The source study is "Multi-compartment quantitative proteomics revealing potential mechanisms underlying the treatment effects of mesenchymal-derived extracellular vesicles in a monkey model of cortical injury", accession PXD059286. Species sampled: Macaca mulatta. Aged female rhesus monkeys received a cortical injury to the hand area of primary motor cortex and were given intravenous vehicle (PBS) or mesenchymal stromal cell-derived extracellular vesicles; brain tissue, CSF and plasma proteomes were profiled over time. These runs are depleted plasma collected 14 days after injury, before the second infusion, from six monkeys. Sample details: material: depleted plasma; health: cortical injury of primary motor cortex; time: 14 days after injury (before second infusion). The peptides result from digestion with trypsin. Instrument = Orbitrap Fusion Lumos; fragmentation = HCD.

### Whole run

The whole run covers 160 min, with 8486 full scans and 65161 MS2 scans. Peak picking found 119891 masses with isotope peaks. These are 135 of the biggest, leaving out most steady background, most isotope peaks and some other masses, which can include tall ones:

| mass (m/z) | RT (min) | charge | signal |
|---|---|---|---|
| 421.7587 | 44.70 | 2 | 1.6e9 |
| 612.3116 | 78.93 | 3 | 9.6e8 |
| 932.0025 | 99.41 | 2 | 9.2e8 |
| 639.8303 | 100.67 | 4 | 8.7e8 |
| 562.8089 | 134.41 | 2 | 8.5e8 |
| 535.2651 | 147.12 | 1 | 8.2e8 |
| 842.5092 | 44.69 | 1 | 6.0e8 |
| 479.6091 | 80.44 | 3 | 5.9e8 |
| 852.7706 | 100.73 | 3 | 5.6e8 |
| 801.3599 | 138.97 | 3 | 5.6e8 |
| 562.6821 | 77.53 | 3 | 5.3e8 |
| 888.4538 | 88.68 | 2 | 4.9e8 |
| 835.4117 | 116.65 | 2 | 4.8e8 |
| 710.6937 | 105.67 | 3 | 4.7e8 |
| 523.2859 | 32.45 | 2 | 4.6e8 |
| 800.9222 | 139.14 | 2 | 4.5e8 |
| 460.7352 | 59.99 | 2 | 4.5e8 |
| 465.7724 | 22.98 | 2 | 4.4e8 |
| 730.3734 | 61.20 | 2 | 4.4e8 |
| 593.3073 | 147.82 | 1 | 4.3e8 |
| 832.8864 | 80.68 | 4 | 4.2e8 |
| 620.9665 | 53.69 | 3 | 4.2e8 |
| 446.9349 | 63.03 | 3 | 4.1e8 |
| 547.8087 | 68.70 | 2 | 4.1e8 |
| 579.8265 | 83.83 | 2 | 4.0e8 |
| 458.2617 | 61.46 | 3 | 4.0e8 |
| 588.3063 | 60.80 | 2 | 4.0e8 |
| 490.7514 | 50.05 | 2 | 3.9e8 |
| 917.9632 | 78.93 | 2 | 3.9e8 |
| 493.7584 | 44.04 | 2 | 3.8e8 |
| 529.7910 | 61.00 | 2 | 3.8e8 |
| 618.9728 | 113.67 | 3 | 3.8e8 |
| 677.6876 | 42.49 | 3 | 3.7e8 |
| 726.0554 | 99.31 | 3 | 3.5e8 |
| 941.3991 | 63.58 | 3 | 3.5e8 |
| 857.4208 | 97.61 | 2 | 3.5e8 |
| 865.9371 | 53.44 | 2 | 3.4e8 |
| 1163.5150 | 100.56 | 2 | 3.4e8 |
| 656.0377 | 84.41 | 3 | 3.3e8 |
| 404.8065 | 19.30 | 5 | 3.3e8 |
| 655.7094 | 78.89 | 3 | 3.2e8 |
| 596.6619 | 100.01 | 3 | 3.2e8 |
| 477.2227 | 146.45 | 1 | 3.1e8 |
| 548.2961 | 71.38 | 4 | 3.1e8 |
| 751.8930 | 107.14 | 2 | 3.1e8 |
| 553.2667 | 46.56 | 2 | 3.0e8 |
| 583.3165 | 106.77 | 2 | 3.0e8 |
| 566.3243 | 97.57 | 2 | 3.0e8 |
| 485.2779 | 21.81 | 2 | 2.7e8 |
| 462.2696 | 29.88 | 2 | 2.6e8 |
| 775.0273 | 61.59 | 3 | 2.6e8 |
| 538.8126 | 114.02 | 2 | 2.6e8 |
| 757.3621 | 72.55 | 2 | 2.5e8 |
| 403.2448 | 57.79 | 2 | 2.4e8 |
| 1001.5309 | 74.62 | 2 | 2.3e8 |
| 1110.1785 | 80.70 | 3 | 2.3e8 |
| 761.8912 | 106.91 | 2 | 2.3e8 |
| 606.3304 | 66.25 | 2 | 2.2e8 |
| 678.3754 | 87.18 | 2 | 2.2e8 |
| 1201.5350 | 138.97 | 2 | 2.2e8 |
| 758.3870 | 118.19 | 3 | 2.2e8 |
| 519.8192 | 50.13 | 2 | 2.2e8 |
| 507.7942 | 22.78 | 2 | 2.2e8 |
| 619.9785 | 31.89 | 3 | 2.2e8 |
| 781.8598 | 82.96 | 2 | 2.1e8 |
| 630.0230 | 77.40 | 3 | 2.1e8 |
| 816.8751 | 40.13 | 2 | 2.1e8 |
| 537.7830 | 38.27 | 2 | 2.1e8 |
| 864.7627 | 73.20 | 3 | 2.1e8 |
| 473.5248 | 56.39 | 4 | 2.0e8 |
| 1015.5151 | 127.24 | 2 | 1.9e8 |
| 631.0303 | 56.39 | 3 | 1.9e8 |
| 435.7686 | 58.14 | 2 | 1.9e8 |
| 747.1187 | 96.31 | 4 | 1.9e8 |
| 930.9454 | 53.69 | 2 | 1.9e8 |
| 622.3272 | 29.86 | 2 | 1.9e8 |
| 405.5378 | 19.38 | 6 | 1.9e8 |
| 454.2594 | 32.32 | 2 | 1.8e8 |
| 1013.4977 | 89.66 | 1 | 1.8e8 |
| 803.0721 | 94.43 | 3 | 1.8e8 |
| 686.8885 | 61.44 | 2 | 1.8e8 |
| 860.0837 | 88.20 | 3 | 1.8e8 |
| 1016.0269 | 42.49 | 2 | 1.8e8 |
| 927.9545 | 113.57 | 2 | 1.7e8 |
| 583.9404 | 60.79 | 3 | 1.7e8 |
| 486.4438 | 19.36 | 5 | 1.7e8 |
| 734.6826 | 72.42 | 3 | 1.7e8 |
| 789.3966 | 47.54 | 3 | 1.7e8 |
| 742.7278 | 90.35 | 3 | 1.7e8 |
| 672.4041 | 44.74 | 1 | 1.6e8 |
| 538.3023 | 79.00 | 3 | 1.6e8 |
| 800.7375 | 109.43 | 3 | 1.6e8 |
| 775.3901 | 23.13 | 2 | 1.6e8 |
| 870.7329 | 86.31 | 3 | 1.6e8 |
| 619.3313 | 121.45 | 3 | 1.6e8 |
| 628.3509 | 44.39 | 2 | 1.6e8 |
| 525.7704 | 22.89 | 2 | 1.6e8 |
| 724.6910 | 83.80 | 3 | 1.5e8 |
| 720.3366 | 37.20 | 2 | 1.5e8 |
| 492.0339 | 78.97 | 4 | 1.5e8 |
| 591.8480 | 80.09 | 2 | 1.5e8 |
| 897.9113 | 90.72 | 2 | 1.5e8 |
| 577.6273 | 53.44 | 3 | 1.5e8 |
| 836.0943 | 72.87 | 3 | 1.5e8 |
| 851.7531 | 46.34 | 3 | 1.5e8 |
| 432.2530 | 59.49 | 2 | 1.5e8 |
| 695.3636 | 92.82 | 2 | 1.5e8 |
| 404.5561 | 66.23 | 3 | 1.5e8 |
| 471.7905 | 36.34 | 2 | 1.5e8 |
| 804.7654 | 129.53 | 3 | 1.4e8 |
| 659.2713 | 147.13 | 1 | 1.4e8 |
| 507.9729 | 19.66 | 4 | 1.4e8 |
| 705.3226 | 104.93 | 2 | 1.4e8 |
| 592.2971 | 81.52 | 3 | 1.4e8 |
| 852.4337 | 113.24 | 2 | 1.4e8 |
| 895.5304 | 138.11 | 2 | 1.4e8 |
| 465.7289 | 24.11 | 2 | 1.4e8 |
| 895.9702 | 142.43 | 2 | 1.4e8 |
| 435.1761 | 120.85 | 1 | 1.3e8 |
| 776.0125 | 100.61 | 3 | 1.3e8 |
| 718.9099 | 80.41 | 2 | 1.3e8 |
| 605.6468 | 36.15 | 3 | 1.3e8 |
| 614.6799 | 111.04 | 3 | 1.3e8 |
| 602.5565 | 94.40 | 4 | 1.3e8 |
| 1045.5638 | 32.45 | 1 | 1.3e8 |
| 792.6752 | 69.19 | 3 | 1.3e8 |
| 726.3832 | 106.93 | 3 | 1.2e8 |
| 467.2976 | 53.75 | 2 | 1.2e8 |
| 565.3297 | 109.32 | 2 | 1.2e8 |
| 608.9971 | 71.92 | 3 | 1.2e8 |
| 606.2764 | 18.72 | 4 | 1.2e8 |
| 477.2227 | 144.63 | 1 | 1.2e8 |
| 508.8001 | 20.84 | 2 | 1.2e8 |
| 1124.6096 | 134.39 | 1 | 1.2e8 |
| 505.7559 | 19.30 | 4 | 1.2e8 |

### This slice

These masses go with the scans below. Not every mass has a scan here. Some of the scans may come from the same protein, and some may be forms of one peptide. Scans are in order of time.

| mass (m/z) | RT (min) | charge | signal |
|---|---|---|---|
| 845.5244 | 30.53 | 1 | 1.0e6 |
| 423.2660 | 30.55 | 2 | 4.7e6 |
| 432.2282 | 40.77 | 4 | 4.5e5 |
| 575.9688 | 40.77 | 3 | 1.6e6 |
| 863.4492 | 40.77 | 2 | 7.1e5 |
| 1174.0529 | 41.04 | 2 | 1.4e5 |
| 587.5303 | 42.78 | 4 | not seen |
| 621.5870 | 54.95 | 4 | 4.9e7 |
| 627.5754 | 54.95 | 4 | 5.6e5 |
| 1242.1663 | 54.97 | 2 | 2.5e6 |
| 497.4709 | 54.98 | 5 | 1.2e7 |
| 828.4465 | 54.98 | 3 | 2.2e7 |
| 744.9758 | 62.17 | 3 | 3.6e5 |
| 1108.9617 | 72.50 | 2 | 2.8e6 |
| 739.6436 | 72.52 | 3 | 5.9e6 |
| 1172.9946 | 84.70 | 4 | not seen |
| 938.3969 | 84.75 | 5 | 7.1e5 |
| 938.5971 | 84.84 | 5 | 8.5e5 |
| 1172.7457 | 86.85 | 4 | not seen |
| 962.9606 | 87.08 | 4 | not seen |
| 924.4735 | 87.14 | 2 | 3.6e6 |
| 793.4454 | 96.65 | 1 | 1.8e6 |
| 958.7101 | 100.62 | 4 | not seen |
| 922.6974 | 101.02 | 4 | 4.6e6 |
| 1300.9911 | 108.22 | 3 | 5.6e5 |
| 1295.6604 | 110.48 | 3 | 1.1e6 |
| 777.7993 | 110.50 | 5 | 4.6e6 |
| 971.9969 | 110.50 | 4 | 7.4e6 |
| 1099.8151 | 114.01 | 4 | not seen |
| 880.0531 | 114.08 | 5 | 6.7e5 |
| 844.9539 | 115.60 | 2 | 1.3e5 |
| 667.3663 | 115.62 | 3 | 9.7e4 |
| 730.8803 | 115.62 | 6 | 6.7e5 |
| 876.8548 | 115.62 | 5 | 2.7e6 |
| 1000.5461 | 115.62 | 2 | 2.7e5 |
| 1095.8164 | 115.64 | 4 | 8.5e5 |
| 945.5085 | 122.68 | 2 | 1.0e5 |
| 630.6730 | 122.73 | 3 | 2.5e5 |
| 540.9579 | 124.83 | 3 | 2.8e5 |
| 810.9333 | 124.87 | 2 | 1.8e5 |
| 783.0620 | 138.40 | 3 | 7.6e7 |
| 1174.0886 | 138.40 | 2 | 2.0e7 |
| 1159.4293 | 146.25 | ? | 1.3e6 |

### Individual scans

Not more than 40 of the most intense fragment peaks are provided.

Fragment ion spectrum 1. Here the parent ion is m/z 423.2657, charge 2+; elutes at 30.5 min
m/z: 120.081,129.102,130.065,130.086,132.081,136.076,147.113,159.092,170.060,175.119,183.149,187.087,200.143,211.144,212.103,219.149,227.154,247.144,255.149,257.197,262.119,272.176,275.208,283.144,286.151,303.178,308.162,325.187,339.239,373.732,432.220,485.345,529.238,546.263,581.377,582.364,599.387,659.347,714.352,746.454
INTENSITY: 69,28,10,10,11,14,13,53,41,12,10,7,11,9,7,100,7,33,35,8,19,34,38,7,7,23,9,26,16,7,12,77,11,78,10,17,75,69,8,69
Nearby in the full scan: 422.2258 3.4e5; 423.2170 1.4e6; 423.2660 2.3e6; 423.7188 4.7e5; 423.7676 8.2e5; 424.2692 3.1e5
Peak assignments: y1 = 147.113, y2 = 275.208, y4 = 485.345, y5 = 599.387, y6 = 746.454, y6++ = 373.732, b2 = 247.144, y1-H2O = 129.102, y1-NH3 = 130.086, y2-H2O = 257.197, y5-NH3 = 582.364, a2 = 219.149, internal-PI-CO = 183.149, internal-PI = 211.144, internal-NP = 212.103, internal-FN = 262.119, internal-NPI = 325.187, internal-PIK = 339.239, immonium F = 120.081
Ranking:
1) VFNPIKK (99%)
Protein: Ceruloplasmin (CP, A0A1D5QT32)

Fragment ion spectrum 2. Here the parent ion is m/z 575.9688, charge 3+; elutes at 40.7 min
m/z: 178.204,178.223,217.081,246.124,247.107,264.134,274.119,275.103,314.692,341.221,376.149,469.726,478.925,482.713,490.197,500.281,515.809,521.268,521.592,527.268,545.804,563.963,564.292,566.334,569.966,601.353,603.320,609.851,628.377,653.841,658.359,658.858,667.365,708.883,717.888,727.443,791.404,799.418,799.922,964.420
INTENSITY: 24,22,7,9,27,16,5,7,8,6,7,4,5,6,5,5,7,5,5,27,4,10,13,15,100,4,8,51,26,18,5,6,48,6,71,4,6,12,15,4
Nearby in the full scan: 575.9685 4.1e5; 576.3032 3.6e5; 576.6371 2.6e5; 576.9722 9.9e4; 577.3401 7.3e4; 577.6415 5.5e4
Peak assignments: y5 = 628.377, y5++ = 314.692, y6 = 727.443, y8++ = 515.809, y9++ = 566.334, y10++ = 609.851, y11++ = 667.365, y12++ = 717.888, y12+++ = 478.925, y13++ = 799.418, y11-H2O++ = 658.359, y12-H2O++ = 708.883, b2-H2O = 274.119, b2-NH3 = 275.103, b3-NH3 = 376.149, b4-H2O = 490.197, a2 = 264.134, p-H2O+++ = 569.966, internal-TD = 217.081, y11-H2O++ iso1 = 658.858, y13++ iso1 = 799.922
Ranking:
1) QYTDSTFRVPVERK (99%)
Protein: Ceruloplasmin (CP, A0A1D5QT32)

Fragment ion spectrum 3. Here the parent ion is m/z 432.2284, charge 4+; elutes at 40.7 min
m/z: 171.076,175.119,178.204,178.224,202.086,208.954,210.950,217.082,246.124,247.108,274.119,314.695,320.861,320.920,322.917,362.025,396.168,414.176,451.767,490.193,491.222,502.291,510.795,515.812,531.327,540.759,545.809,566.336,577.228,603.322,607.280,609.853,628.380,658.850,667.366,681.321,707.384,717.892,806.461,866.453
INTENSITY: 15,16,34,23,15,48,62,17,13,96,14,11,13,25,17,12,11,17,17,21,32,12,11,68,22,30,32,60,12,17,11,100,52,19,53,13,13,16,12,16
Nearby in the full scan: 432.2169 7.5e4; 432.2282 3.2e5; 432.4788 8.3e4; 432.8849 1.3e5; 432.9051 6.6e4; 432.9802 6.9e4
The same neutral mass as scan 2, at another charge and at about the same time. Recurring here: that scan's y5, y5++, y8++, y9++, y10++, y11++ and y12++.
Peak assignments: y4 = 531.327, y5 = 628.380, y5++ = 314.695, y8++ = 515.812, y9++ = 566.336, y10++ = 609.853, y11++ = 667.366, y12++ = 717.892, y11-NH3++ = 658.850, b2-H2O = 274.119, b4-H2O = 490.193, b5-H2O = 577.228, b8-H2O++ = 491.222, b9-H2O++ = 540.759, internal-TD = 217.082
Ranking:
1) QYTDSTFRVPVERK (99%)
Protein: Ceruloplasmin (CP, A0A1D5QT32)

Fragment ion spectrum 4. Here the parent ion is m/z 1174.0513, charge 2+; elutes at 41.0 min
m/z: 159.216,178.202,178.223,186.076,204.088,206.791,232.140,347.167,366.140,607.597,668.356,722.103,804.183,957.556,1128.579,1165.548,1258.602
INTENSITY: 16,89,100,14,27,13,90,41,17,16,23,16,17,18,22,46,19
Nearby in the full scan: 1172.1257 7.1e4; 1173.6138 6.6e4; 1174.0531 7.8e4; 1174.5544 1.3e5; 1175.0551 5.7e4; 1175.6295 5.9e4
Peak assignments: y2 = 232.140, y3 = 347.167, y6 = 668.356, y10 = 1128.579, p-NH3++ = 1165.548
Ranking:
1) VNKDDEEFIESNKMHAIN[Deamidated]GR (60%)
Protein: Ceruloplasmin (CP, A0A1D5QT32), if the peptide is right

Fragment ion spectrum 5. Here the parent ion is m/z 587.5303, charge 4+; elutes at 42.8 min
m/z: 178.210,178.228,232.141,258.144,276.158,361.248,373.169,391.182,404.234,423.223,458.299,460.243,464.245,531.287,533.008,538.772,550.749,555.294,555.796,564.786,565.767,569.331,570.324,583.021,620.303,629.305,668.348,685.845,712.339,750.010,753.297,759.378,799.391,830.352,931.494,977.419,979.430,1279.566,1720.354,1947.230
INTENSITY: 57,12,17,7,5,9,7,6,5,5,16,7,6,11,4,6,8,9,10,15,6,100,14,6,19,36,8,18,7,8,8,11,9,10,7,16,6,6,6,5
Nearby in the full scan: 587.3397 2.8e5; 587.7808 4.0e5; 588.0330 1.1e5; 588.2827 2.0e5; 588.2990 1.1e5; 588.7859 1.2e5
Peak assignments: y2 = 232.141, y5 = 531.287, y6 = 668.348, y7 = 799.391, y8++ = 464.245, y10++ = 564.786, y11++ = 629.305, y12++ = 685.845, y13++ = 759.378, y19+++ = 750.010, b7 = 830.352, b8 = 977.419, y11-H2O++ = 620.303, p-H2O++++ = 583.021
Ranking:
1) VNKDDEEFIESNKMHAIN[Deamidated]GR (98%)
Protein: Ceruloplasmin (CP, A0A1D5QT32)

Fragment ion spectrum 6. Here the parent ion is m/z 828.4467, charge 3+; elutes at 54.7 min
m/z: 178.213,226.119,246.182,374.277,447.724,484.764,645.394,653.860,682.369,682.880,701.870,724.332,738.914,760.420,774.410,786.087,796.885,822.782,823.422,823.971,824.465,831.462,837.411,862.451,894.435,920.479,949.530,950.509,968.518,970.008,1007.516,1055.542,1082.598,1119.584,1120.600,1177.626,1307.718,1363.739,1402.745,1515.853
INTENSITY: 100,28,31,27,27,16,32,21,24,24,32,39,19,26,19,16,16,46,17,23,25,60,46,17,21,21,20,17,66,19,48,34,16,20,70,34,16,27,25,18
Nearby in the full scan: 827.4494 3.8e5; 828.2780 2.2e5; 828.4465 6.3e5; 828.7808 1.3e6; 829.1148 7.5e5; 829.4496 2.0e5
Peak assignments: y2 = 246.182, y3 = 374.277, y6 = 645.394, y7 = 760.420, y8 = 831.462, y9 = 968.518, y9++ = 484.764, y12++ = 653.860, y13 = 1363.739, y13++ = 682.369, y14++ = 738.914, y16++ = 823.971, b6 = 724.332, b7 = 837.411, b8 = 894.435, b8++ = 447.724, b9 = 1007.516, b10 = 1120.600, b11 = 1177.626, b13 = 1402.745, b13++ = 701.870, b16++ = 862.451, b20++ = 1055.542, b21++ = 1119.584, y9-H2O = 950.509, p-NH3+++ = 822.782, internal-PQ = 226.119
Ranking:
1) KAEEEHLGILGPQLHADVGDKVK (99%)
Protein: Ceruloplasmin (CP, A0A1D5QT32)

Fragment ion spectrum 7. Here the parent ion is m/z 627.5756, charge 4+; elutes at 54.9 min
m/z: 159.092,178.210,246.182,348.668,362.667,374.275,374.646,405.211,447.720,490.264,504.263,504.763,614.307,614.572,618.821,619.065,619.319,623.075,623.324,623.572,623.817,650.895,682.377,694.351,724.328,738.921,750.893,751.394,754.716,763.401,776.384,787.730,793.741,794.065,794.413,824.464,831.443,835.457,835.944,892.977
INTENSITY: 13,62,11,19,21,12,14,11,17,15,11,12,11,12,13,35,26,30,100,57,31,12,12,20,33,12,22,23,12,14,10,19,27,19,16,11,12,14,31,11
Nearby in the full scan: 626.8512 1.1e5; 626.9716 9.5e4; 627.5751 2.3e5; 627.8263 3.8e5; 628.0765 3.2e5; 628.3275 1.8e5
Peak assignments: y2 = 246.182, y3 = 374.275, y13++ = 694.351, y14++ = 750.893, y16++ = 835.944, y22+++ = 793.741, b6 = 724.328, b6++ = 362.667, b8++ = 447.720, b9++ = 504.263, b21+++ = 754.716, b22+++ = 787.730, p-H2O++++ = 623.075, p-NH3++++ = 623.324, b9++ iso1 = 504.763, p-NH3++++ iso1 = 623.572, y14++ iso1 = 751.394
Ranking:
1) KAEEEHLGILGPQLHADVGDKVK with an aluminium ion in place of three protons (+23.958 Da) (unlocalised) (40%)
Protein: Ceruloplasmin (CP, A0A1D5QT32), if the peptide is right

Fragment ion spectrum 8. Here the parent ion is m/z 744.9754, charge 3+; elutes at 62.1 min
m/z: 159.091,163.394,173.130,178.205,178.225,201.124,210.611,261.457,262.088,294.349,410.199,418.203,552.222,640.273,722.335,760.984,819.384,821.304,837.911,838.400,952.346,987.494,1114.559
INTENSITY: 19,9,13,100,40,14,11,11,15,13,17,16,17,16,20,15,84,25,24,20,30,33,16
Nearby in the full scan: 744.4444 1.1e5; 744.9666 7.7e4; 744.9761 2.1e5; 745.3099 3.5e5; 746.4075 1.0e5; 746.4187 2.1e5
Peak assignments: y4 = 552.222, y6 = 722.335, y7 = 819.384, y7++ = 410.199, b7 = 821.304, b8 = 952.346
Ranking:
1) M[Oxidation]HSMNGFMYGNQPGLNMC[Carbamidomethyl]K (50%)
2) MHSM[Oxidation]NGFMYGNQPGLNMC[Carbamidomethyl]K (35%)
Same sequence; the site is what is uncertain.
Protein: Ceruloplasmin (CP, A0A1D5QT32)

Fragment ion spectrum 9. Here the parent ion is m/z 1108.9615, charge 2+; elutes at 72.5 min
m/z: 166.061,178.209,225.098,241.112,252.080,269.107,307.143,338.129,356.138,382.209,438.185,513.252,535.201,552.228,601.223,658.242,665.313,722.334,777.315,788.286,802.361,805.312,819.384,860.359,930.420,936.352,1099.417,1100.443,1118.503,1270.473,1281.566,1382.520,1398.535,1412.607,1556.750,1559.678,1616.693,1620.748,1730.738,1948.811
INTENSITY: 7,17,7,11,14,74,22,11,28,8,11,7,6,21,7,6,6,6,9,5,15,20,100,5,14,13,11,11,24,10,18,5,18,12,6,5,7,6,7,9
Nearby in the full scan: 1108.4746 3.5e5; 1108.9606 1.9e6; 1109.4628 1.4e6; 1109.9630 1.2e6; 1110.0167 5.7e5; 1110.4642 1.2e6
Peak assignments: y2 = 307.143, y3 = 438.185, y4 = 552.228, y5 = 665.313, y6 = 722.334, y7 = 819.384, y10 = 1118.503, y11 = 1281.566, y12 = 1412.607, y13 = 1559.678, y14 = 1616.693, y15 = 1730.738, y17 = 1948.811, b2 = 269.107, b3 = 356.138, b5 = 601.223, b6 = 658.242, b7 = 805.312, b8 = 936.352, b9 = 1099.417, b11 = 1270.473, b12 = 1398.535, y4-NH3 = 535.201, y7-NH3 = 802.361, y8-NH3 = 930.420, b3-H2O = 338.129, b7-NH3 = 788.286, a2 = 241.112, a7 = 777.315, p-NH3++ = 1100.443, internal-HS = 225.098, internal-PGLN = 382.209, internal-PGLNM = 513.252
Ranking:
1) MHSMNGFMYGNQPGLNMC[Carbamidomethyl]K (99%)
Protein: Ceruloplasmin (CP, A0A1D5QT32)

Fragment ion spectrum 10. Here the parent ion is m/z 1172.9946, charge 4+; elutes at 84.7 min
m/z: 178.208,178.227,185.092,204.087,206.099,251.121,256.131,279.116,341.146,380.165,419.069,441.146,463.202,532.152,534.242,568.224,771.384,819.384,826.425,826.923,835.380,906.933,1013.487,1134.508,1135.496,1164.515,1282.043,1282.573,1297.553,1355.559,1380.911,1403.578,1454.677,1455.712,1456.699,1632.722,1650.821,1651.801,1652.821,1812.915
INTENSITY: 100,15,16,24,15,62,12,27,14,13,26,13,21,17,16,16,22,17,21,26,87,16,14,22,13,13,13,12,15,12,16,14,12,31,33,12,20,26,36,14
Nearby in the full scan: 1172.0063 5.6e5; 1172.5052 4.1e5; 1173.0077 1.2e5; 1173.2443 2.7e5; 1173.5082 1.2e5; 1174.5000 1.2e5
Peak assignments: y4 = 568.224, y7 = 835.380, y10 = 1134.508, y11 = 1297.553, y14 = 1632.722, y22++ = 1282.043, y36+++ = 1403.578, b2 = 279.116, b3 = 380.165, y7-CH4SO = 771.384, y9-CH4SO = 1013.487, b4-H2O = 463.202, b5-H2O = 534.242, a2 = 251.121, internal-PDQ = 341.146
Ranking:
1) MFTTAPDQVDKEDEDFQESNKMHSMN[Deamidated]GFMYGNQPGLNM[Oxidation]C[Carbamidomethyl]K (35%)
2) MFTTAPDQVDKEDEDFQESNKMHSMNGFMYGNQPGLNM[Oxidation]C[Carbamidomethyl]K with an M+1 precursor (15%)
3) MFTTAPDQVDKEDEDFQESN[Deamidated]KMHSMNGFMYGNQPGLNM[Oxidation]C[Carbamidomethyl]K (5%)
The 1 Da shift has two readings: isotope or deamidation.
Protein: Ceruloplasmin (CP, A0A1D5QT32), if the peptide is right

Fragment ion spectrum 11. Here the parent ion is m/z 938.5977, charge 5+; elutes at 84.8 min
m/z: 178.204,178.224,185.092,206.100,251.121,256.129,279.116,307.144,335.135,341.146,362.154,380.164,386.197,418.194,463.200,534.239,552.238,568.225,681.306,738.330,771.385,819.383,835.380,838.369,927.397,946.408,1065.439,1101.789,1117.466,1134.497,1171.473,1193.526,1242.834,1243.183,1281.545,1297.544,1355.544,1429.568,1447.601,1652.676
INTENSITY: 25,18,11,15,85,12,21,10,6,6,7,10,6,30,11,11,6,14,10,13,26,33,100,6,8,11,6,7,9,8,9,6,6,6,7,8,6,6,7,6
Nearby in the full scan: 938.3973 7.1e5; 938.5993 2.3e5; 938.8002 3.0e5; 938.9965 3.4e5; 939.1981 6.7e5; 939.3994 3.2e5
Peak assignments: y2 = 307.144, y4 = 568.225, y5 = 681.306, y6 = 738.330, y7 = 835.380, y7++ = 418.194, y10 = 1134.497, y22++ = 1281.545, b2 = 279.116, b3 = 380.164, y7-CH4SO = 771.385, y7-CH4SO++ = 386.197, y8-NH3 = 946.408, b3-H2O = 362.154, b4-H2O = 463.200, b5-H2O = 534.239, a2 = 251.121, internal-YGN = 335.135, internal-PDQ = 341.146
Ranking:
1) MFTTAPDQVDKEDEDFQESNKMHSMNGFMYGNQPGLNM[Oxidation]C[Carbamidomethyl]K with an M+1 precursor (85%)
Protein: Ceruloplasmin (CP, A0A1D5QT32)

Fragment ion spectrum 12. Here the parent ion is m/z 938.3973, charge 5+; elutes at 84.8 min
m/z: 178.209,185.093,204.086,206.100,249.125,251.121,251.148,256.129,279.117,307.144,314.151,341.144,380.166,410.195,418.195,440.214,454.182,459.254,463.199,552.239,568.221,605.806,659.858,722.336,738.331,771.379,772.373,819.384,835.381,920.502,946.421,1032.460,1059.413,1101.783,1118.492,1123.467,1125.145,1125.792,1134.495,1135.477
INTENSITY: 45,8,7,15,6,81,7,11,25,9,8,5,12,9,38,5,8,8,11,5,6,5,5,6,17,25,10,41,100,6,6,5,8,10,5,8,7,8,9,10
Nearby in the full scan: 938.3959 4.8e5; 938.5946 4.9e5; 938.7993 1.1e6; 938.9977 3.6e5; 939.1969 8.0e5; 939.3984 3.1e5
Peak assignments: y2 = 307.144, y3 = 454.182, y4 = 568.221, y6 = 738.331, y7 = 835.381, y7++ = 418.195, y10 = 1134.495, b2 = 279.117, b3 = 380.166, b5 = 552.239, y7-CH4SO = 771.379, y8-NH3 = 946.421, b4-H2O = 463.199, a2 = 251.121, internal-FT = 249.125, internal-PDQ = 341.144, internal-PDQV = 440.214
Ranking:
1) MFTTAPDQVDKEDEDFQESNKMHSMNGFMYGNQPGLNM[Oxidation]C[Carbamidomethyl]K (60%)
Protein: Ceruloplasmin (CP, A0A1D5QT32), if the peptide is right

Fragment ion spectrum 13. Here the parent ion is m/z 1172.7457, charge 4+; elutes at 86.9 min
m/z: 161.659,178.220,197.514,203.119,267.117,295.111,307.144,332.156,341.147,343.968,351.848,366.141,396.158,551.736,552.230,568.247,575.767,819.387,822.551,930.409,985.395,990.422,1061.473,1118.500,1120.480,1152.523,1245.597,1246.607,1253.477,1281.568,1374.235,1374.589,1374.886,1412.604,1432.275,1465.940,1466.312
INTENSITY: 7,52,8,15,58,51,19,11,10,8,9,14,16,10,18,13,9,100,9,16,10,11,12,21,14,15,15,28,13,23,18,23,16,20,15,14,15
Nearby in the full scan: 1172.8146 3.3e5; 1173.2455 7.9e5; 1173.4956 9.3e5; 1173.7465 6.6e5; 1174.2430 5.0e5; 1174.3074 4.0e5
Compared with scan 9, this peptide measures about 2471.05 Da heavier. Shared peaks include that scan's y2, y4, y7, y10, y11 and y12.
Peak assignments: y2 = 307.144, y4 = 552.230, y7 = 819.387, y9 = 1061.473, y10 = 1118.500, y11 = 1281.568, y12 = 1412.604, y35+++ = 1374.235, b2 = 295.111, b3 = 396.158, b5 = 568.247, y8-NH3 = 930.409, b9-NH3 = 990.422, a2 = 267.117, internal-PDQ = 341.147
Ranking:
1) M[Oxidation]FTTAPDQVDKEDEDFQESNKMHSMNGFMYGNQPGLNMC[Carbamidomethyl]K (90%)
Protein: Ceruloplasmin (CP, A0A1D5QT32)

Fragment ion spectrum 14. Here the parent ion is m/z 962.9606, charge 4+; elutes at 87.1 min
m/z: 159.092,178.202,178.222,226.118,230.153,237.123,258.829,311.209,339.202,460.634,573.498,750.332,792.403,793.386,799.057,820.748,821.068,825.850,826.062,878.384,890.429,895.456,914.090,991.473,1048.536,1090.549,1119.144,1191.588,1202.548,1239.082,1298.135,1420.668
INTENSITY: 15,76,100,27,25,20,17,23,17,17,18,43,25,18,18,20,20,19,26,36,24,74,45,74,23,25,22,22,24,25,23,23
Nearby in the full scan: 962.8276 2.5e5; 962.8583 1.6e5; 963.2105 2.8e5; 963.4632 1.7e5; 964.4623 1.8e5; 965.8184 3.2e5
Peak assignments: y7 = 750.332, y8 = 878.384, y9 = 991.473, y10 = 1090.549, y11 = 1191.588, b3 = 226.118, b4 = 339.202, b9 = 1048.536, a4 = 311.209, immonium W = 159.092
Ranking:
1) APGIWLLHC[Carbamidomethyl]HVTDHIHAGM[Oxidation]ETTYTVLQNEDTKSG with an M+1 precursor (45%)
2) APGIW[Oxidation]LLHC[Carbamidomethyl]HVTDHIHAGMETTYTVLQNEDTKSG with an M+1 precursor (10%)
Same sequence; the site is what is uncertain.
Protein: Ceruloplasmin (CP, A0A1D5QT32), if the peptide is right

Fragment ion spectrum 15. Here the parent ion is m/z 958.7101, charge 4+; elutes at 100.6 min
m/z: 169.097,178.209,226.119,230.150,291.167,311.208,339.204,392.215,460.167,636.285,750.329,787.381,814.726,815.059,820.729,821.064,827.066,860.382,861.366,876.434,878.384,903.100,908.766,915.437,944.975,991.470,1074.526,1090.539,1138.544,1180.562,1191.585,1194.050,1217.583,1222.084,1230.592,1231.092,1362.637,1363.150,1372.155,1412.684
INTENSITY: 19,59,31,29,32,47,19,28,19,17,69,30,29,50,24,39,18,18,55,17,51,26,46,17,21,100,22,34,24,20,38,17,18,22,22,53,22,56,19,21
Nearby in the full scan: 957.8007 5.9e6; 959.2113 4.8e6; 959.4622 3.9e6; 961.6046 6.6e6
Peak assignments: y3 = 291.167, y4 = 392.215, y6 = 636.285, y7 = 750.329, y8 = 878.384, y9 = 991.470, y10 = 1090.539, y11 = 1191.585, b2 = 169.097, b3 = 226.119, b4 = 339.204, b20++ = 1138.544, y8-H2O = 860.382, y8-NH3 = 861.366, b22-H2O++ = 1230.592, b24-H2O++ = 1362.637, a4 = 311.208, internal-TK = 230.150, internal-NEDT = 460.167, b22-H2O++ iso1 = 1231.092, b24-H2O++ iso1 = 1363.150
Ranking:
1) APGIWLLHC[Carbamidomethyl]HVTDHIHAGMETTYTVLQNEDTKSG (90%)
Protein: Ceruloplasmin (CP, A0A1D5QT32)

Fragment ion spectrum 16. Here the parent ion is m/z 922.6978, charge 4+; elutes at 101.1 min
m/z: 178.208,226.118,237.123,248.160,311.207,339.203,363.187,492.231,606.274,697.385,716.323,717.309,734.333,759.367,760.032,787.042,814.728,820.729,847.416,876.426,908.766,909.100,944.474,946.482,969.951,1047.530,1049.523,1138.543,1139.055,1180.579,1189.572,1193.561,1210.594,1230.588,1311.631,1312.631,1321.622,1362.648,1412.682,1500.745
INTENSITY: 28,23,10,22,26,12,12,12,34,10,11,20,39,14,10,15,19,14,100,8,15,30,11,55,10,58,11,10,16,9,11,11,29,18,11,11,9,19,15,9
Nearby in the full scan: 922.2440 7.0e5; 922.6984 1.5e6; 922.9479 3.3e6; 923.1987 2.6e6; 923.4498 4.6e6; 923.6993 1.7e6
Compared with scan 15, the neutral mass is about 144.05 Da lighter. The peaks in common include that scan's b3, b4 and b20++. Moved by the same mass: that scan's y4 to 248.160 (y2 here), y6 to 492.231 (y4 here), y7 to 606.274 (y5 here), y8 to 734.333 (y6 here), y9 to 847.416 (y7 here).
Peak assignments: y2 = 248.160, y3 = 363.187, y4 = 492.231, y5 = 606.274, y6 = 734.333, y7 = 847.416, y8 = 946.482, y9 = 1047.530, y10 = 1210.594, y11 = 1311.631, y12 = 1412.682, b3 = 226.118, b4 = 339.203, b13 = 1500.745, b16++ = 944.474, b20++ = 1138.543, b20+++ = 759.367, y6-H2O = 716.323, y6-NH3 = 717.309, y10-NH3 = 1193.561, b22-H2O++ = 1230.588, b24-H2O++ = 1362.648, a4 = 311.207, y11 iso1 = 1312.631
Ranking:
1) APGIWLLHC[Carbamidomethyl]HVTDHIHAGMETTYTVLQNEDTK (90%)
Protein: Ceruloplasmin (CP, A0A1D5QT32)

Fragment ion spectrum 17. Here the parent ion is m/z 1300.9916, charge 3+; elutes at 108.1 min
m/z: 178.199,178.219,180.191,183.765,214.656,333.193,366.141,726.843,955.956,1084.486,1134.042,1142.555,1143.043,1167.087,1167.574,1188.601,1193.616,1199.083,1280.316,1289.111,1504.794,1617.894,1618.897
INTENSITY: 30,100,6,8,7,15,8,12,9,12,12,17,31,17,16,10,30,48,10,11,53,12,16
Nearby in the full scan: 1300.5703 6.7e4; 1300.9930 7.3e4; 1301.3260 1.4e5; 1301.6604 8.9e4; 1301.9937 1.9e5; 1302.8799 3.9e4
Peak assignments: y2 = 333.193, y10 = 1193.616, y13 = 1504.794, y14 = 1617.894, b13++ = 726.843, b21++ = 1142.555, b22++ = 1199.083, y21-NH3++ = 1167.087, b20-NH3++ = 1084.486, b21-NH3++ = 1134.042, b24-H2O++ = 1289.111, y14 iso1 = 1618.897
Ranking:
1) NM[Oxidation]ATRPYSIHAHGVQTESSTVIPTLPGETLTYVWK (60%)
Protein: Ceruloplasmin (CP, A0A1D5QT32), if the peptide is right

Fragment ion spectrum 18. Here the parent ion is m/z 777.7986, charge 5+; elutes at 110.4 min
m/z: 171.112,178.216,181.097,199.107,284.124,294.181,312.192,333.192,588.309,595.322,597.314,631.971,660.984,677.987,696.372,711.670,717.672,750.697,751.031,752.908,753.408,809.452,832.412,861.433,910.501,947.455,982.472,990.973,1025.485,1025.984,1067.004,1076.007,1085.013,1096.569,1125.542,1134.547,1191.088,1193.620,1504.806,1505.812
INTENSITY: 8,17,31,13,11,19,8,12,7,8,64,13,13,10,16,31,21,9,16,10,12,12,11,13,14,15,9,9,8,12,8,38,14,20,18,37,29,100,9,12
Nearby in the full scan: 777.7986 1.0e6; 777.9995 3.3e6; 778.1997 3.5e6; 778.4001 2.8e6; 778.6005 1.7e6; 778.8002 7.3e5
Peak assignments: y2 = 333.192, y4 = 595.322, y5 = 696.372, y6 = 809.452, y7 = 910.501, y9 = 1096.569, y10 = 1193.620, y10++ = 597.314, y13 = 1504.806, y13++ = 752.908, b15++ = 832.412, b17++ = 947.455, b17+++ = 631.971, b18++ = 990.973, b18+++ = 660.984, b20++ = 1085.013, b21++ = 1134.547, b22++ = 1191.088, y10-H2O++ = 588.309, b19-H2O++ = 1025.485, b20-H2O++ = 1076.007, b21-H2O++ = 1125.542, internal-PT-CO = 171.112, internal-PT-H2O = 181.097, internal-PT = 199.107, internal-PGE = 284.124, internal-IPT-H2O = 294.181, internal-IPT = 312.192, y13++ iso1 = 753.408, b19-H2O++ iso1 = 1025.984, y13 iso1 = 1505.812
Ranking:
1) NMATRPYSIHAHGVQTESSTVIPTLPGETLTYVWK (90%)
Protein: Ceruloplasmin (CP, A0A1D5QT32)

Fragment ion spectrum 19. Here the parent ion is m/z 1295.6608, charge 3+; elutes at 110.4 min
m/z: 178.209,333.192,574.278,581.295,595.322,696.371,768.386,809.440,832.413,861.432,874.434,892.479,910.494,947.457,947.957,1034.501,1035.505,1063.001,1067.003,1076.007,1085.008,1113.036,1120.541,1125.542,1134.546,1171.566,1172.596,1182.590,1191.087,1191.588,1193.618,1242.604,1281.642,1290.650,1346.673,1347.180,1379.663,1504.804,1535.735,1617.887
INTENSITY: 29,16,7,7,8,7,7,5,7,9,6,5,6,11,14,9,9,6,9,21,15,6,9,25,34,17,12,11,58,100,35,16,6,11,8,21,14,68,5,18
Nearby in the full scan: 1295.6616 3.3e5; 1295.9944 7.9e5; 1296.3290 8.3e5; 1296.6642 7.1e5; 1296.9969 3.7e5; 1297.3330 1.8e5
Same neutral mass as scan 18, at another charge and at about the same time. Recurring here: that scan's b21++, b22++, y2, y4, y5, y7, y10 and y13.
Peak assignments: y2 = 333.192, y4 = 595.322, y5 = 696.371, y7 = 910.494, y10 = 1193.618, y13 = 1504.804, y14 = 1617.887, b5 = 574.278, b9 = 1034.501, b10 = 1171.566, b11 = 1242.604, b12 = 1379.663, b14 = 1535.735, b14++ = 768.386, b15++ = 832.413, b17++ = 947.457, b20++ = 1085.008, b21++ = 1134.546, b22++ = 1191.087, b25++ = 1346.673, y7-H2O = 892.479, b20-H2O++ = 1076.007, b21-H2O++ = 1125.542, b17++ iso1 = 947.957, b9 iso1 = 1035.505, b22++ iso1 = 1191.588, b25++ iso1 = 1347.180
Ranking:
1) NMATRPYSIHAHGVQTESSTVIPTLPGETLTYVWK (99%)
Protein: Ceruloplasmin (CP, A0A1D5QT32)

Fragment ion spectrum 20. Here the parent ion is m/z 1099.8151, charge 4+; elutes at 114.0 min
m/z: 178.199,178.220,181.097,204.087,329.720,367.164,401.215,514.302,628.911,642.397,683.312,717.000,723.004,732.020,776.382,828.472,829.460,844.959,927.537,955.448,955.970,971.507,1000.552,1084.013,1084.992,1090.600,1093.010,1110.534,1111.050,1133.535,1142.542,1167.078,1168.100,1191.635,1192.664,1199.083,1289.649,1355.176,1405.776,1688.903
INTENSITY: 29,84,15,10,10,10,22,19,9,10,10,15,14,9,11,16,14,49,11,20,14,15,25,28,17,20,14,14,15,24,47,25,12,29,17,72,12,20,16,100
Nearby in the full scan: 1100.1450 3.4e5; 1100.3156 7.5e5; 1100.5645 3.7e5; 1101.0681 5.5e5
Peak assignments: y3 = 401.215, y4 = 514.302, y5 = 642.397, y6 = 828.472, y7 = 927.537, y8 = 1090.600, y9 = 1191.635, y11 = 1405.776, y14 = 1688.903, y14++ = 844.959, y17++ = 1000.552, b14++ = 776.382, b17++ = 955.448, b20++ = 1093.010, b21++ = 1142.542, b22++ = 1199.083, b20-H2O++ = 1084.013, b21-H2O++ = 1133.535
Ranking:
1) NM[Oxidation]ATRPYSIHAHGVQTESSTVIPTLPGETLTYVWKIPER (90%)
Protein: Ceruloplasmin (CP, A0A1D5QT32)

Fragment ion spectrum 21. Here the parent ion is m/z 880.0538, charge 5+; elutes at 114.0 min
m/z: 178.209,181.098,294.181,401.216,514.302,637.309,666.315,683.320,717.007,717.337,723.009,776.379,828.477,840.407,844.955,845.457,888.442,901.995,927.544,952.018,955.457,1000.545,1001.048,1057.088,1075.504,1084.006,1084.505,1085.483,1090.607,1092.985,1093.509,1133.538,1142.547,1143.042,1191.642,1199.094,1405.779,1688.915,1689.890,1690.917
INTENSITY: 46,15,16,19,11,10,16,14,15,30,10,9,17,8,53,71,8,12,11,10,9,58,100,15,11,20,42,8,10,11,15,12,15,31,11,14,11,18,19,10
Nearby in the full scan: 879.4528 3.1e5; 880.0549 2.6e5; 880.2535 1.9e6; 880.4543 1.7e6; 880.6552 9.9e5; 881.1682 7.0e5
The same neutral mass as scan 20, at another charge and at about the same time. Shared peaks include that scan's y6, y7, y8, y9, y11, y14, y14++ and y17++.
Peak assignments: y3 = 401.216, y4 = 514.302, y6 = 828.477, y7 = 927.544, y8 = 1090.607, y9 = 1191.642, y11 = 1405.779, y14 = 1688.915, y14++ = 844.955, y16++ = 952.018, y17++ = 1000.545, y18++ = 1057.088, b14++ = 776.379, b15++ = 840.407, b17++ = 955.457, b17+++ = 637.309, b18+++ = 666.315, b21++ = 1142.547, b22++ = 1199.094, b20-H2O++ = 1084.006, b20-NH3++ = 1084.505, b21-H2O++ = 1133.538, y14++ iso1 = 845.457, y17++ iso1 = 1001.048, b21++ iso1 = 1143.042
Ranking:
1) NM[Oxidation]ATRPYSIHAHGVQTESSTVIPTLPGETLTYVWKIPER (90%)
Protein: Ceruloplasmin (CP, A0A1D5QT32)

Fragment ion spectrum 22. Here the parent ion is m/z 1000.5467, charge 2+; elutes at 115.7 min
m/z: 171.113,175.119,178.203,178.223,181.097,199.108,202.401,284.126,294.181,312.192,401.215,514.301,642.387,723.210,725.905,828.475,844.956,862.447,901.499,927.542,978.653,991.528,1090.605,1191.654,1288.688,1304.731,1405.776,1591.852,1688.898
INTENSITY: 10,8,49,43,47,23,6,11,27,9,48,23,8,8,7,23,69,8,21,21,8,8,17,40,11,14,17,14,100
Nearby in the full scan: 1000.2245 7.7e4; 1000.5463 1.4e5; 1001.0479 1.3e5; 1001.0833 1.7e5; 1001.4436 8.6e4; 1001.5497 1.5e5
Against scan 20, this peptide measures about 2396.15 Da lighter. Shared peaks include that scan's y4, y6, y7, y8, y9, y11, y14 and y14++.
Peak assignments: y1 = 175.119, y3 = 401.215, y4 = 514.301, y6 = 828.475, y7 = 927.542, y8 = 1090.605, y9 = 1191.654, y10 = 1304.731, y11 = 1405.776, y13 = 1591.852, y14 = 1688.898, y14++ = 844.956, y15++ = 901.499, b2 = 199.108, b3 = 312.192, b2-H2O = 181.097, b3-H2O = 294.181, a2 = 171.113, internal-PGE = 284.126
Ranking:
1) PTLPGETLTYVWKIPER (99%)
Protein: Ceruloplasmin (CP, A0A1D5QT32)

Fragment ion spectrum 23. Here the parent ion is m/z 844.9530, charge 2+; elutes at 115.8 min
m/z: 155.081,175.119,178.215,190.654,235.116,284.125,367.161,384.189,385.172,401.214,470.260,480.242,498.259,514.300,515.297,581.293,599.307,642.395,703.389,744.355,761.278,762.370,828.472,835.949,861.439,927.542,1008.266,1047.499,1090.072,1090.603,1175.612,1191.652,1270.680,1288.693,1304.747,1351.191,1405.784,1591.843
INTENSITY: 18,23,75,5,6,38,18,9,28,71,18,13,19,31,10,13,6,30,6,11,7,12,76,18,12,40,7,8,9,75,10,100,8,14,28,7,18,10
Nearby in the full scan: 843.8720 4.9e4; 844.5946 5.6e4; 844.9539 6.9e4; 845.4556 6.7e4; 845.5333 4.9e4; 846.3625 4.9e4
Compared with scan 22, the neutral mass is about 311.19 Da lighter. The two peak together, so the shorter may have broken off the longer in the ion source. The peaks in common include that scan's y4, y6, y7, y8, y9, y10, y11 and y13.
Peak assignments: y1 = 175.119, y3 = 401.214, y4 = 514.300, y5 = 642.395, y6 = 828.472, y7 = 927.542, y8 = 1090.603, y9 = 1191.652, y10 = 1304.747, y11 = 1405.784, y11++ = 703.389, y13 = 1591.843, b2 = 155.081, b3 = 284.125, b4 = 385.172, b5 = 498.259, b6 = 599.307, b7 = 762.370, b8 = 861.439, b10 = 1175.612, b11 = 1288.693, y3-NH3 = 384.189, b4-H2O = 367.161, b5-H2O = 480.242, b6-H2O = 581.293, b7-H2O = 744.355, b11-H2O = 1270.680, a5 = 470.260, p-H2O++ = 835.949
Ranking:
1) PGETLTYVWKIPER (99%)
Protein: Ceruloplasmin (CP, A0A1D5QT32)

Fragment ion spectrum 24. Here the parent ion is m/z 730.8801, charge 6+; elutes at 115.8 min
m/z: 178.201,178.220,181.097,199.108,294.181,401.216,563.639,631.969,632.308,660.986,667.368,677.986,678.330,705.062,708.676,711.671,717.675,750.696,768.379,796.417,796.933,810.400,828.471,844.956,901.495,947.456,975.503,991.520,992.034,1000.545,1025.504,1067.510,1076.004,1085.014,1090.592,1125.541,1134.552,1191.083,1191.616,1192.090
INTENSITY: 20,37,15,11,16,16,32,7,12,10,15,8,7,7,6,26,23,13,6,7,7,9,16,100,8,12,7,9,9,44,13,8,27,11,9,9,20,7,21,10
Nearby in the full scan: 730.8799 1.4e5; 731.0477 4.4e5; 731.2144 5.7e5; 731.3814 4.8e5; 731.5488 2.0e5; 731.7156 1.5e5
Relative to scan 20, this peptide measures about 15.99 Da lighter. Recurring here: scan 20's y3, y6, y8, y14++ and y17++. Shifted by that mass, divided by the ion's charge: that scan's b14++ to 768.379, b17++ to 947.456, b20++ to 1085.014, b21++ to 1134.552, b22++ to 1191.083.
Peak assignments: y3 = 401.216, y6 = 828.471, y8 = 1090.592, y13++ = 796.417, y14++ = 844.956, y14+++ = 563.639, y15++ = 901.495, y17++ = 1000.545, y17+++ = 667.368, y18+++ = 705.062, b14++ = 768.379, b17++ = 947.456, b17+++ = 631.969, b18+++ = 660.986, b20++ = 1085.014, b21++ = 1134.552, b22++ = 1191.083, y17-NH3++ = 992.034, b20-H2O++ = 1076.004, b21-H2O++ = 1125.541, internal-PT-H2O = 181.097, internal-PT = 199.108, b17+++ iso1 = 632.308
Ranking:
1) NMATRPYSIHAHGVQTESSTVIPTLPGETLTYVWKIPER (90%)
Protein: Ceruloplasmin (CP, A0A1D5QT32)

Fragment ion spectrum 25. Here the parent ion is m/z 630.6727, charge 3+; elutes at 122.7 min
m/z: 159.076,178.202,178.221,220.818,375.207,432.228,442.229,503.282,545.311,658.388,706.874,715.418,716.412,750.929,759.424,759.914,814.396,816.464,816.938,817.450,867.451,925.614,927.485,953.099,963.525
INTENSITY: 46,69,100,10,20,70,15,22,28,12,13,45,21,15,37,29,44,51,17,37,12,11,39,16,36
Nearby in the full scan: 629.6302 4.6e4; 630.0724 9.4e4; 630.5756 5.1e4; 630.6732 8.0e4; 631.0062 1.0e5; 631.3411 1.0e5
Peak assignments: y3 = 375.207, y4 = 432.228, y5 = 545.311, y7 = 715.418, y8 = 816.464, y14++ = 759.424, y15++ = 816.938, b2 = 159.076, b8 = 814.396, b9 = 927.485, internal-DPTK = 442.229
Ranking:
1) SAVDPTKDIFTGLIGPMK (99%)
Protein: Ceruloplasmin (CP, A0A1D5QT32)

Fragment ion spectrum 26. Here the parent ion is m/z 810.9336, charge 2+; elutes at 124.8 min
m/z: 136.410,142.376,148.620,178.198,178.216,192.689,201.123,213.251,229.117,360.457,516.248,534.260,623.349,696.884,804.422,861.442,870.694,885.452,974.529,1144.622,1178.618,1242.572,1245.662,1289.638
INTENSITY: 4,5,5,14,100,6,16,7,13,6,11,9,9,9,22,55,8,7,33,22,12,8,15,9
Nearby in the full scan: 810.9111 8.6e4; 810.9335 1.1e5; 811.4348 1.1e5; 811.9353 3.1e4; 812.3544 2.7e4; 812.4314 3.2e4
Peak assignments: y6 = 804.422, y7 = 861.442, y8 = 974.529, y10 = 1144.622, y11 = 1245.662, y11++ = 623.349, y12++ = 696.884, b2 = 229.117, b5 = 534.260, b5-H2O = 516.248, a2 = 201.123
Ranking:
1) DIFTGLIGPMKIC[Carbamidomethyl]R (99%)
Protein: Ceruloplasmin (CP, A0A1D5QT32)

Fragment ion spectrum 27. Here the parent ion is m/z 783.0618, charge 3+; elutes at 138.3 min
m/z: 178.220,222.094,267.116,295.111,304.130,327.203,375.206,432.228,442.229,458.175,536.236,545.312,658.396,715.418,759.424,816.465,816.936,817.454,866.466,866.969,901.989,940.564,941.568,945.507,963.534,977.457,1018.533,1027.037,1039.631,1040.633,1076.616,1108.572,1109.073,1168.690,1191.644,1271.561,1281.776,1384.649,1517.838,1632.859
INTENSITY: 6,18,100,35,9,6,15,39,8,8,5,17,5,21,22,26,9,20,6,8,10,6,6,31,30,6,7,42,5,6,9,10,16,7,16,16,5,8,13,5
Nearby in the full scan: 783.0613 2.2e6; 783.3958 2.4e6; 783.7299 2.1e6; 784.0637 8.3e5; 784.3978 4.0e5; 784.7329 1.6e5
Relative to scan 25, this peptide measures about 457.17 Da heavier. The peaks in common include that scan's y3, y4, y5, y7, y8, y14++ and y15++. Moved by the same mass: scan 25's b8 to 1271.561 (b11 here), b9 to 1384.649 (b12 here).
Peak assignments: y3 = 375.206, y4 = 432.228, y5 = 545.312, y6 = 658.396, y7 = 715.418, y8 = 816.465, y9 = 963.534, y10 = 1076.616, y11 = 1191.644, y14 = 1517.838, y14++ = 759.424, y15 = 1632.859, y15++ = 816.936, y16++ = 866.466, y17++ = 901.989, y18++ = 945.507, y19++ = 1027.037, y20++ = 1108.572, b2 = 295.111, b3 = 458.175, b11 = 1271.561, b12 = 1384.649, y19-NH3++ = 1018.533, a2 = 267.116, internal-PTK = 327.203, internal-DPTK = 442.229, y16++ iso1 = 866.969, y20++ iso1 = 1109.073
Ranking:
1) MYYSAVDPTKDIFTGLIGPMK (99%)
Protein: Ceruloplasmin (CP, A0A1D5QT32)

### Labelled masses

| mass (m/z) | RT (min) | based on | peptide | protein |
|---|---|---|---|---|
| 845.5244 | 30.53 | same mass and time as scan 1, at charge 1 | VFNPIKK | Ceruloplasmin (A0A1D5QT32) |
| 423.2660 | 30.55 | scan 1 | VFNPIKK | Ceruloplasmin (A0A1D5QT32) |
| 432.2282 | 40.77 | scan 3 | QYTDSTFRVPVERK | Ceruloplasmin (A0A1D5QT32) |
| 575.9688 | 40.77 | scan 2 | QYTDSTFRVPVERK | Ceruloplasmin (A0A1D5QT32) |
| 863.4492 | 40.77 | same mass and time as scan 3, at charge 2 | QYTDSTFRVPVERK | Ceruloplasmin (A0A1D5QT32) |
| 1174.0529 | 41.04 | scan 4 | VNKDDEEFIESNKMHAIN[Deamidated]GR (uncertain) | Ceruloplasmin (A0A1D5QT32), if the peptide is right |
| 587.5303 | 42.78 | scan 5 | VNKDDEEFIESNKMHAIN[Deamidated]GR | Ceruloplasmin (A0A1D5QT32) |
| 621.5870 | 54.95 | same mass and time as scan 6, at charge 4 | KAEEEHLGILGPQLHADVGDKVK | Ceruloplasmin (A0A1D5QT32) |
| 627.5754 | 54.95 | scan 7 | KAEEEHLGILGPQLHADVGDKVK, carrying an aluminium ion in place of three protons (+23.958 Da) at an undetermined site (only a guess) | Ceruloplasmin (A0A1D5QT32), if the peptide is right |
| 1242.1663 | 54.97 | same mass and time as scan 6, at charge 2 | KAEEEHLGILGPQLHADVGDKVK | Ceruloplasmin (A0A1D5QT32) |
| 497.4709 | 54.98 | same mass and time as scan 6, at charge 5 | KAEEEHLGILGPQLHADVGDKVK | Ceruloplasmin (A0A1D5QT32) |
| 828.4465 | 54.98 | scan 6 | KAEEEHLGILGPQLHADVGDKVK | Ceruloplasmin (A0A1D5QT32) |
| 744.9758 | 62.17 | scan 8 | M[Oxidation]HSMNGFMYGNQPGLNMC[Carbamidomethyl]K (site uncertain) | Ceruloplasmin (A0A1D5QT32) |
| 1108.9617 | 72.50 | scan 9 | MHSMNGFMYGNQPGLNMC[Carbamidomethyl]K | Ceruloplasmin (A0A1D5QT32) |
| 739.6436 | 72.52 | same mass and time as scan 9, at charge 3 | MHSMNGFMYGNQPGLNMC[Carbamidomethyl]K | Ceruloplasmin (A0A1D5QT32) |
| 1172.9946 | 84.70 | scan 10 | MFTTAPDQVDKEDEDFQESNKMHSMN[Deamidated]GFMYGNQPGLNM[Oxidation]C[Carbamidomethyl]K (only a guess) | Ceruloplasmin (A0A1D5QT32), if the peptide is right |
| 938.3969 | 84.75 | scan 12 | MFTTAPDQVDKEDEDFQESNKMHSMNGFMYGNQPGLNM[Oxidation]C[Carbamidomethyl]K (uncertain) | Ceruloplasmin (A0A1D5QT32), if the peptide is right |
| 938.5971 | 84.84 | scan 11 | MFTTAPDQVDKEDEDFQESNKMHSMNGFMYGNQPGLNM[Oxidation]C[Carbamidomethyl]K with an M+1 precursor | Ceruloplasmin (A0A1D5QT32) |
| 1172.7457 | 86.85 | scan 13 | M[Oxidation]FTTAPDQVDKEDEDFQESNKMHSMNGFMYGNQPGLNMC[Carbamidomethyl]K | Ceruloplasmin (A0A1D5QT32) |
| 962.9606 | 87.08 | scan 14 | APGIWLLHC[Carbamidomethyl]HVTDHIHAGM[Oxidation]ETTYTVLQNEDTKSG with an M+1 precursor (only a guess) | Ceruloplasmin (A0A1D5QT32), if the peptide is right |
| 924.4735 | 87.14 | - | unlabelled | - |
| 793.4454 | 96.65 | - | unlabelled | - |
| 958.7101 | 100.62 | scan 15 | APGIWLLHC[Carbamidomethyl]HVTDHIHAGMETTYTVLQNEDTKSG | Ceruloplasmin (A0A1D5QT32) |
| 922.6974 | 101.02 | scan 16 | APGIWLLHC[Carbamidomethyl]HVTDHIHAGMETTYTVLQNEDTK | Ceruloplasmin (A0A1D5QT32) |
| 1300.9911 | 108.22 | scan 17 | NM[Oxidation]ATRPYSIHAHGVQTESSTVIPTLPGETLTYVWK (uncertain) | Ceruloplasmin (A0A1D5QT32), if the peptide is right |
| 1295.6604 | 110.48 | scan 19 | NMATRPYSIHAHGVQTESSTVIPTLPGETLTYVWK | Ceruloplasmin (A0A1D5QT32) |
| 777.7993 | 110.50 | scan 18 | NMATRPYSIHAHGVQTESSTVIPTLPGETLTYVWK | Ceruloplasmin (A0A1D5QT32) |
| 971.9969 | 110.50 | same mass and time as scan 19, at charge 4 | NMATRPYSIHAHGVQTESSTVIPTLPGETLTYVWK | Ceruloplasmin (A0A1D5QT32) |
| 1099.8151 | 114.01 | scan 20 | NM[Oxidation]ATRPYSIHAHGVQTESSTVIPTLPGETLTYVWKIPER | Ceruloplasmin (A0A1D5QT32) |
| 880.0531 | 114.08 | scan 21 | NM[Oxidation]ATRPYSIHAHGVQTESSTVIPTLPGETLTYVWKIPER | Ceruloplasmin (A0A1D5QT32) |
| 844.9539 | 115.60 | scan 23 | PGETLTYVWKIPER | Ceruloplasmin (A0A1D5QT32) |
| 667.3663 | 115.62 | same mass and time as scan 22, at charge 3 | PTLPGETLTYVWKIPER | Ceruloplasmin (A0A1D5QT32) |
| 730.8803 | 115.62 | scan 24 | NMATRPYSIHAHGVQTESSTVIPTLPGETLTYVWKIPER | Ceruloplasmin (A0A1D5QT32) |
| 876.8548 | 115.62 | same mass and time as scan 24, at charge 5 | NMATRPYSIHAHGVQTESSTVIPTLPGETLTYVWKIPER | Ceruloplasmin (A0A1D5QT32) |
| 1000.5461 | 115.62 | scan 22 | PTLPGETLTYVWKIPER | Ceruloplasmin (A0A1D5QT32) |
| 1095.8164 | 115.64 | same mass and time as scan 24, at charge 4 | NMATRPYSIHAHGVQTESSTVIPTLPGETLTYVWKIPER | Ceruloplasmin (A0A1D5QT32) |
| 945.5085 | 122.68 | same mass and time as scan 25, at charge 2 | SAVDPTKDIFTGLIGPMK | Ceruloplasmin (A0A1D5QT32) |
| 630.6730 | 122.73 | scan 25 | SAVDPTKDIFTGLIGPMK | Ceruloplasmin (A0A1D5QT32) |
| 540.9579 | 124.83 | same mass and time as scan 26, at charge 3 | DIFTGLIGPMKIC[Carbamidomethyl]R | Ceruloplasmin (A0A1D5QT32) |
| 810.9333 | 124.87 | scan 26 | DIFTGLIGPMKIC[Carbamidomethyl]R | Ceruloplasmin (A0A1D5QT32) |
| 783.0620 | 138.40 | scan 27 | MYYSAVDPTKDIFTGLIGPMK | Ceruloplasmin (A0A1D5QT32) |
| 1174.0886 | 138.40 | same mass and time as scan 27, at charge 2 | MYYSAVDPTKDIFTGLIGPMK | Ceruloplasmin (A0A1D5QT32) |
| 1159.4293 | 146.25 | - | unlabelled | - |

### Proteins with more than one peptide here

- Scans 1, 2, 3, 5, 6, 8, 9, 11, 13, 15, 16, 18, 19, 20, 21, 22, 23, 24, 25, 26 and 27: 15 peptides of Ceruloplasmin (CP, A0A1D5QT32). These scans cover residues 538-561, 599-638, 786-821, 826-864, 907-913, 945-964 and 1032-1065 of its 1065 residues. Scans 4, 7, 10, 12, 14 and 17 may belong here too.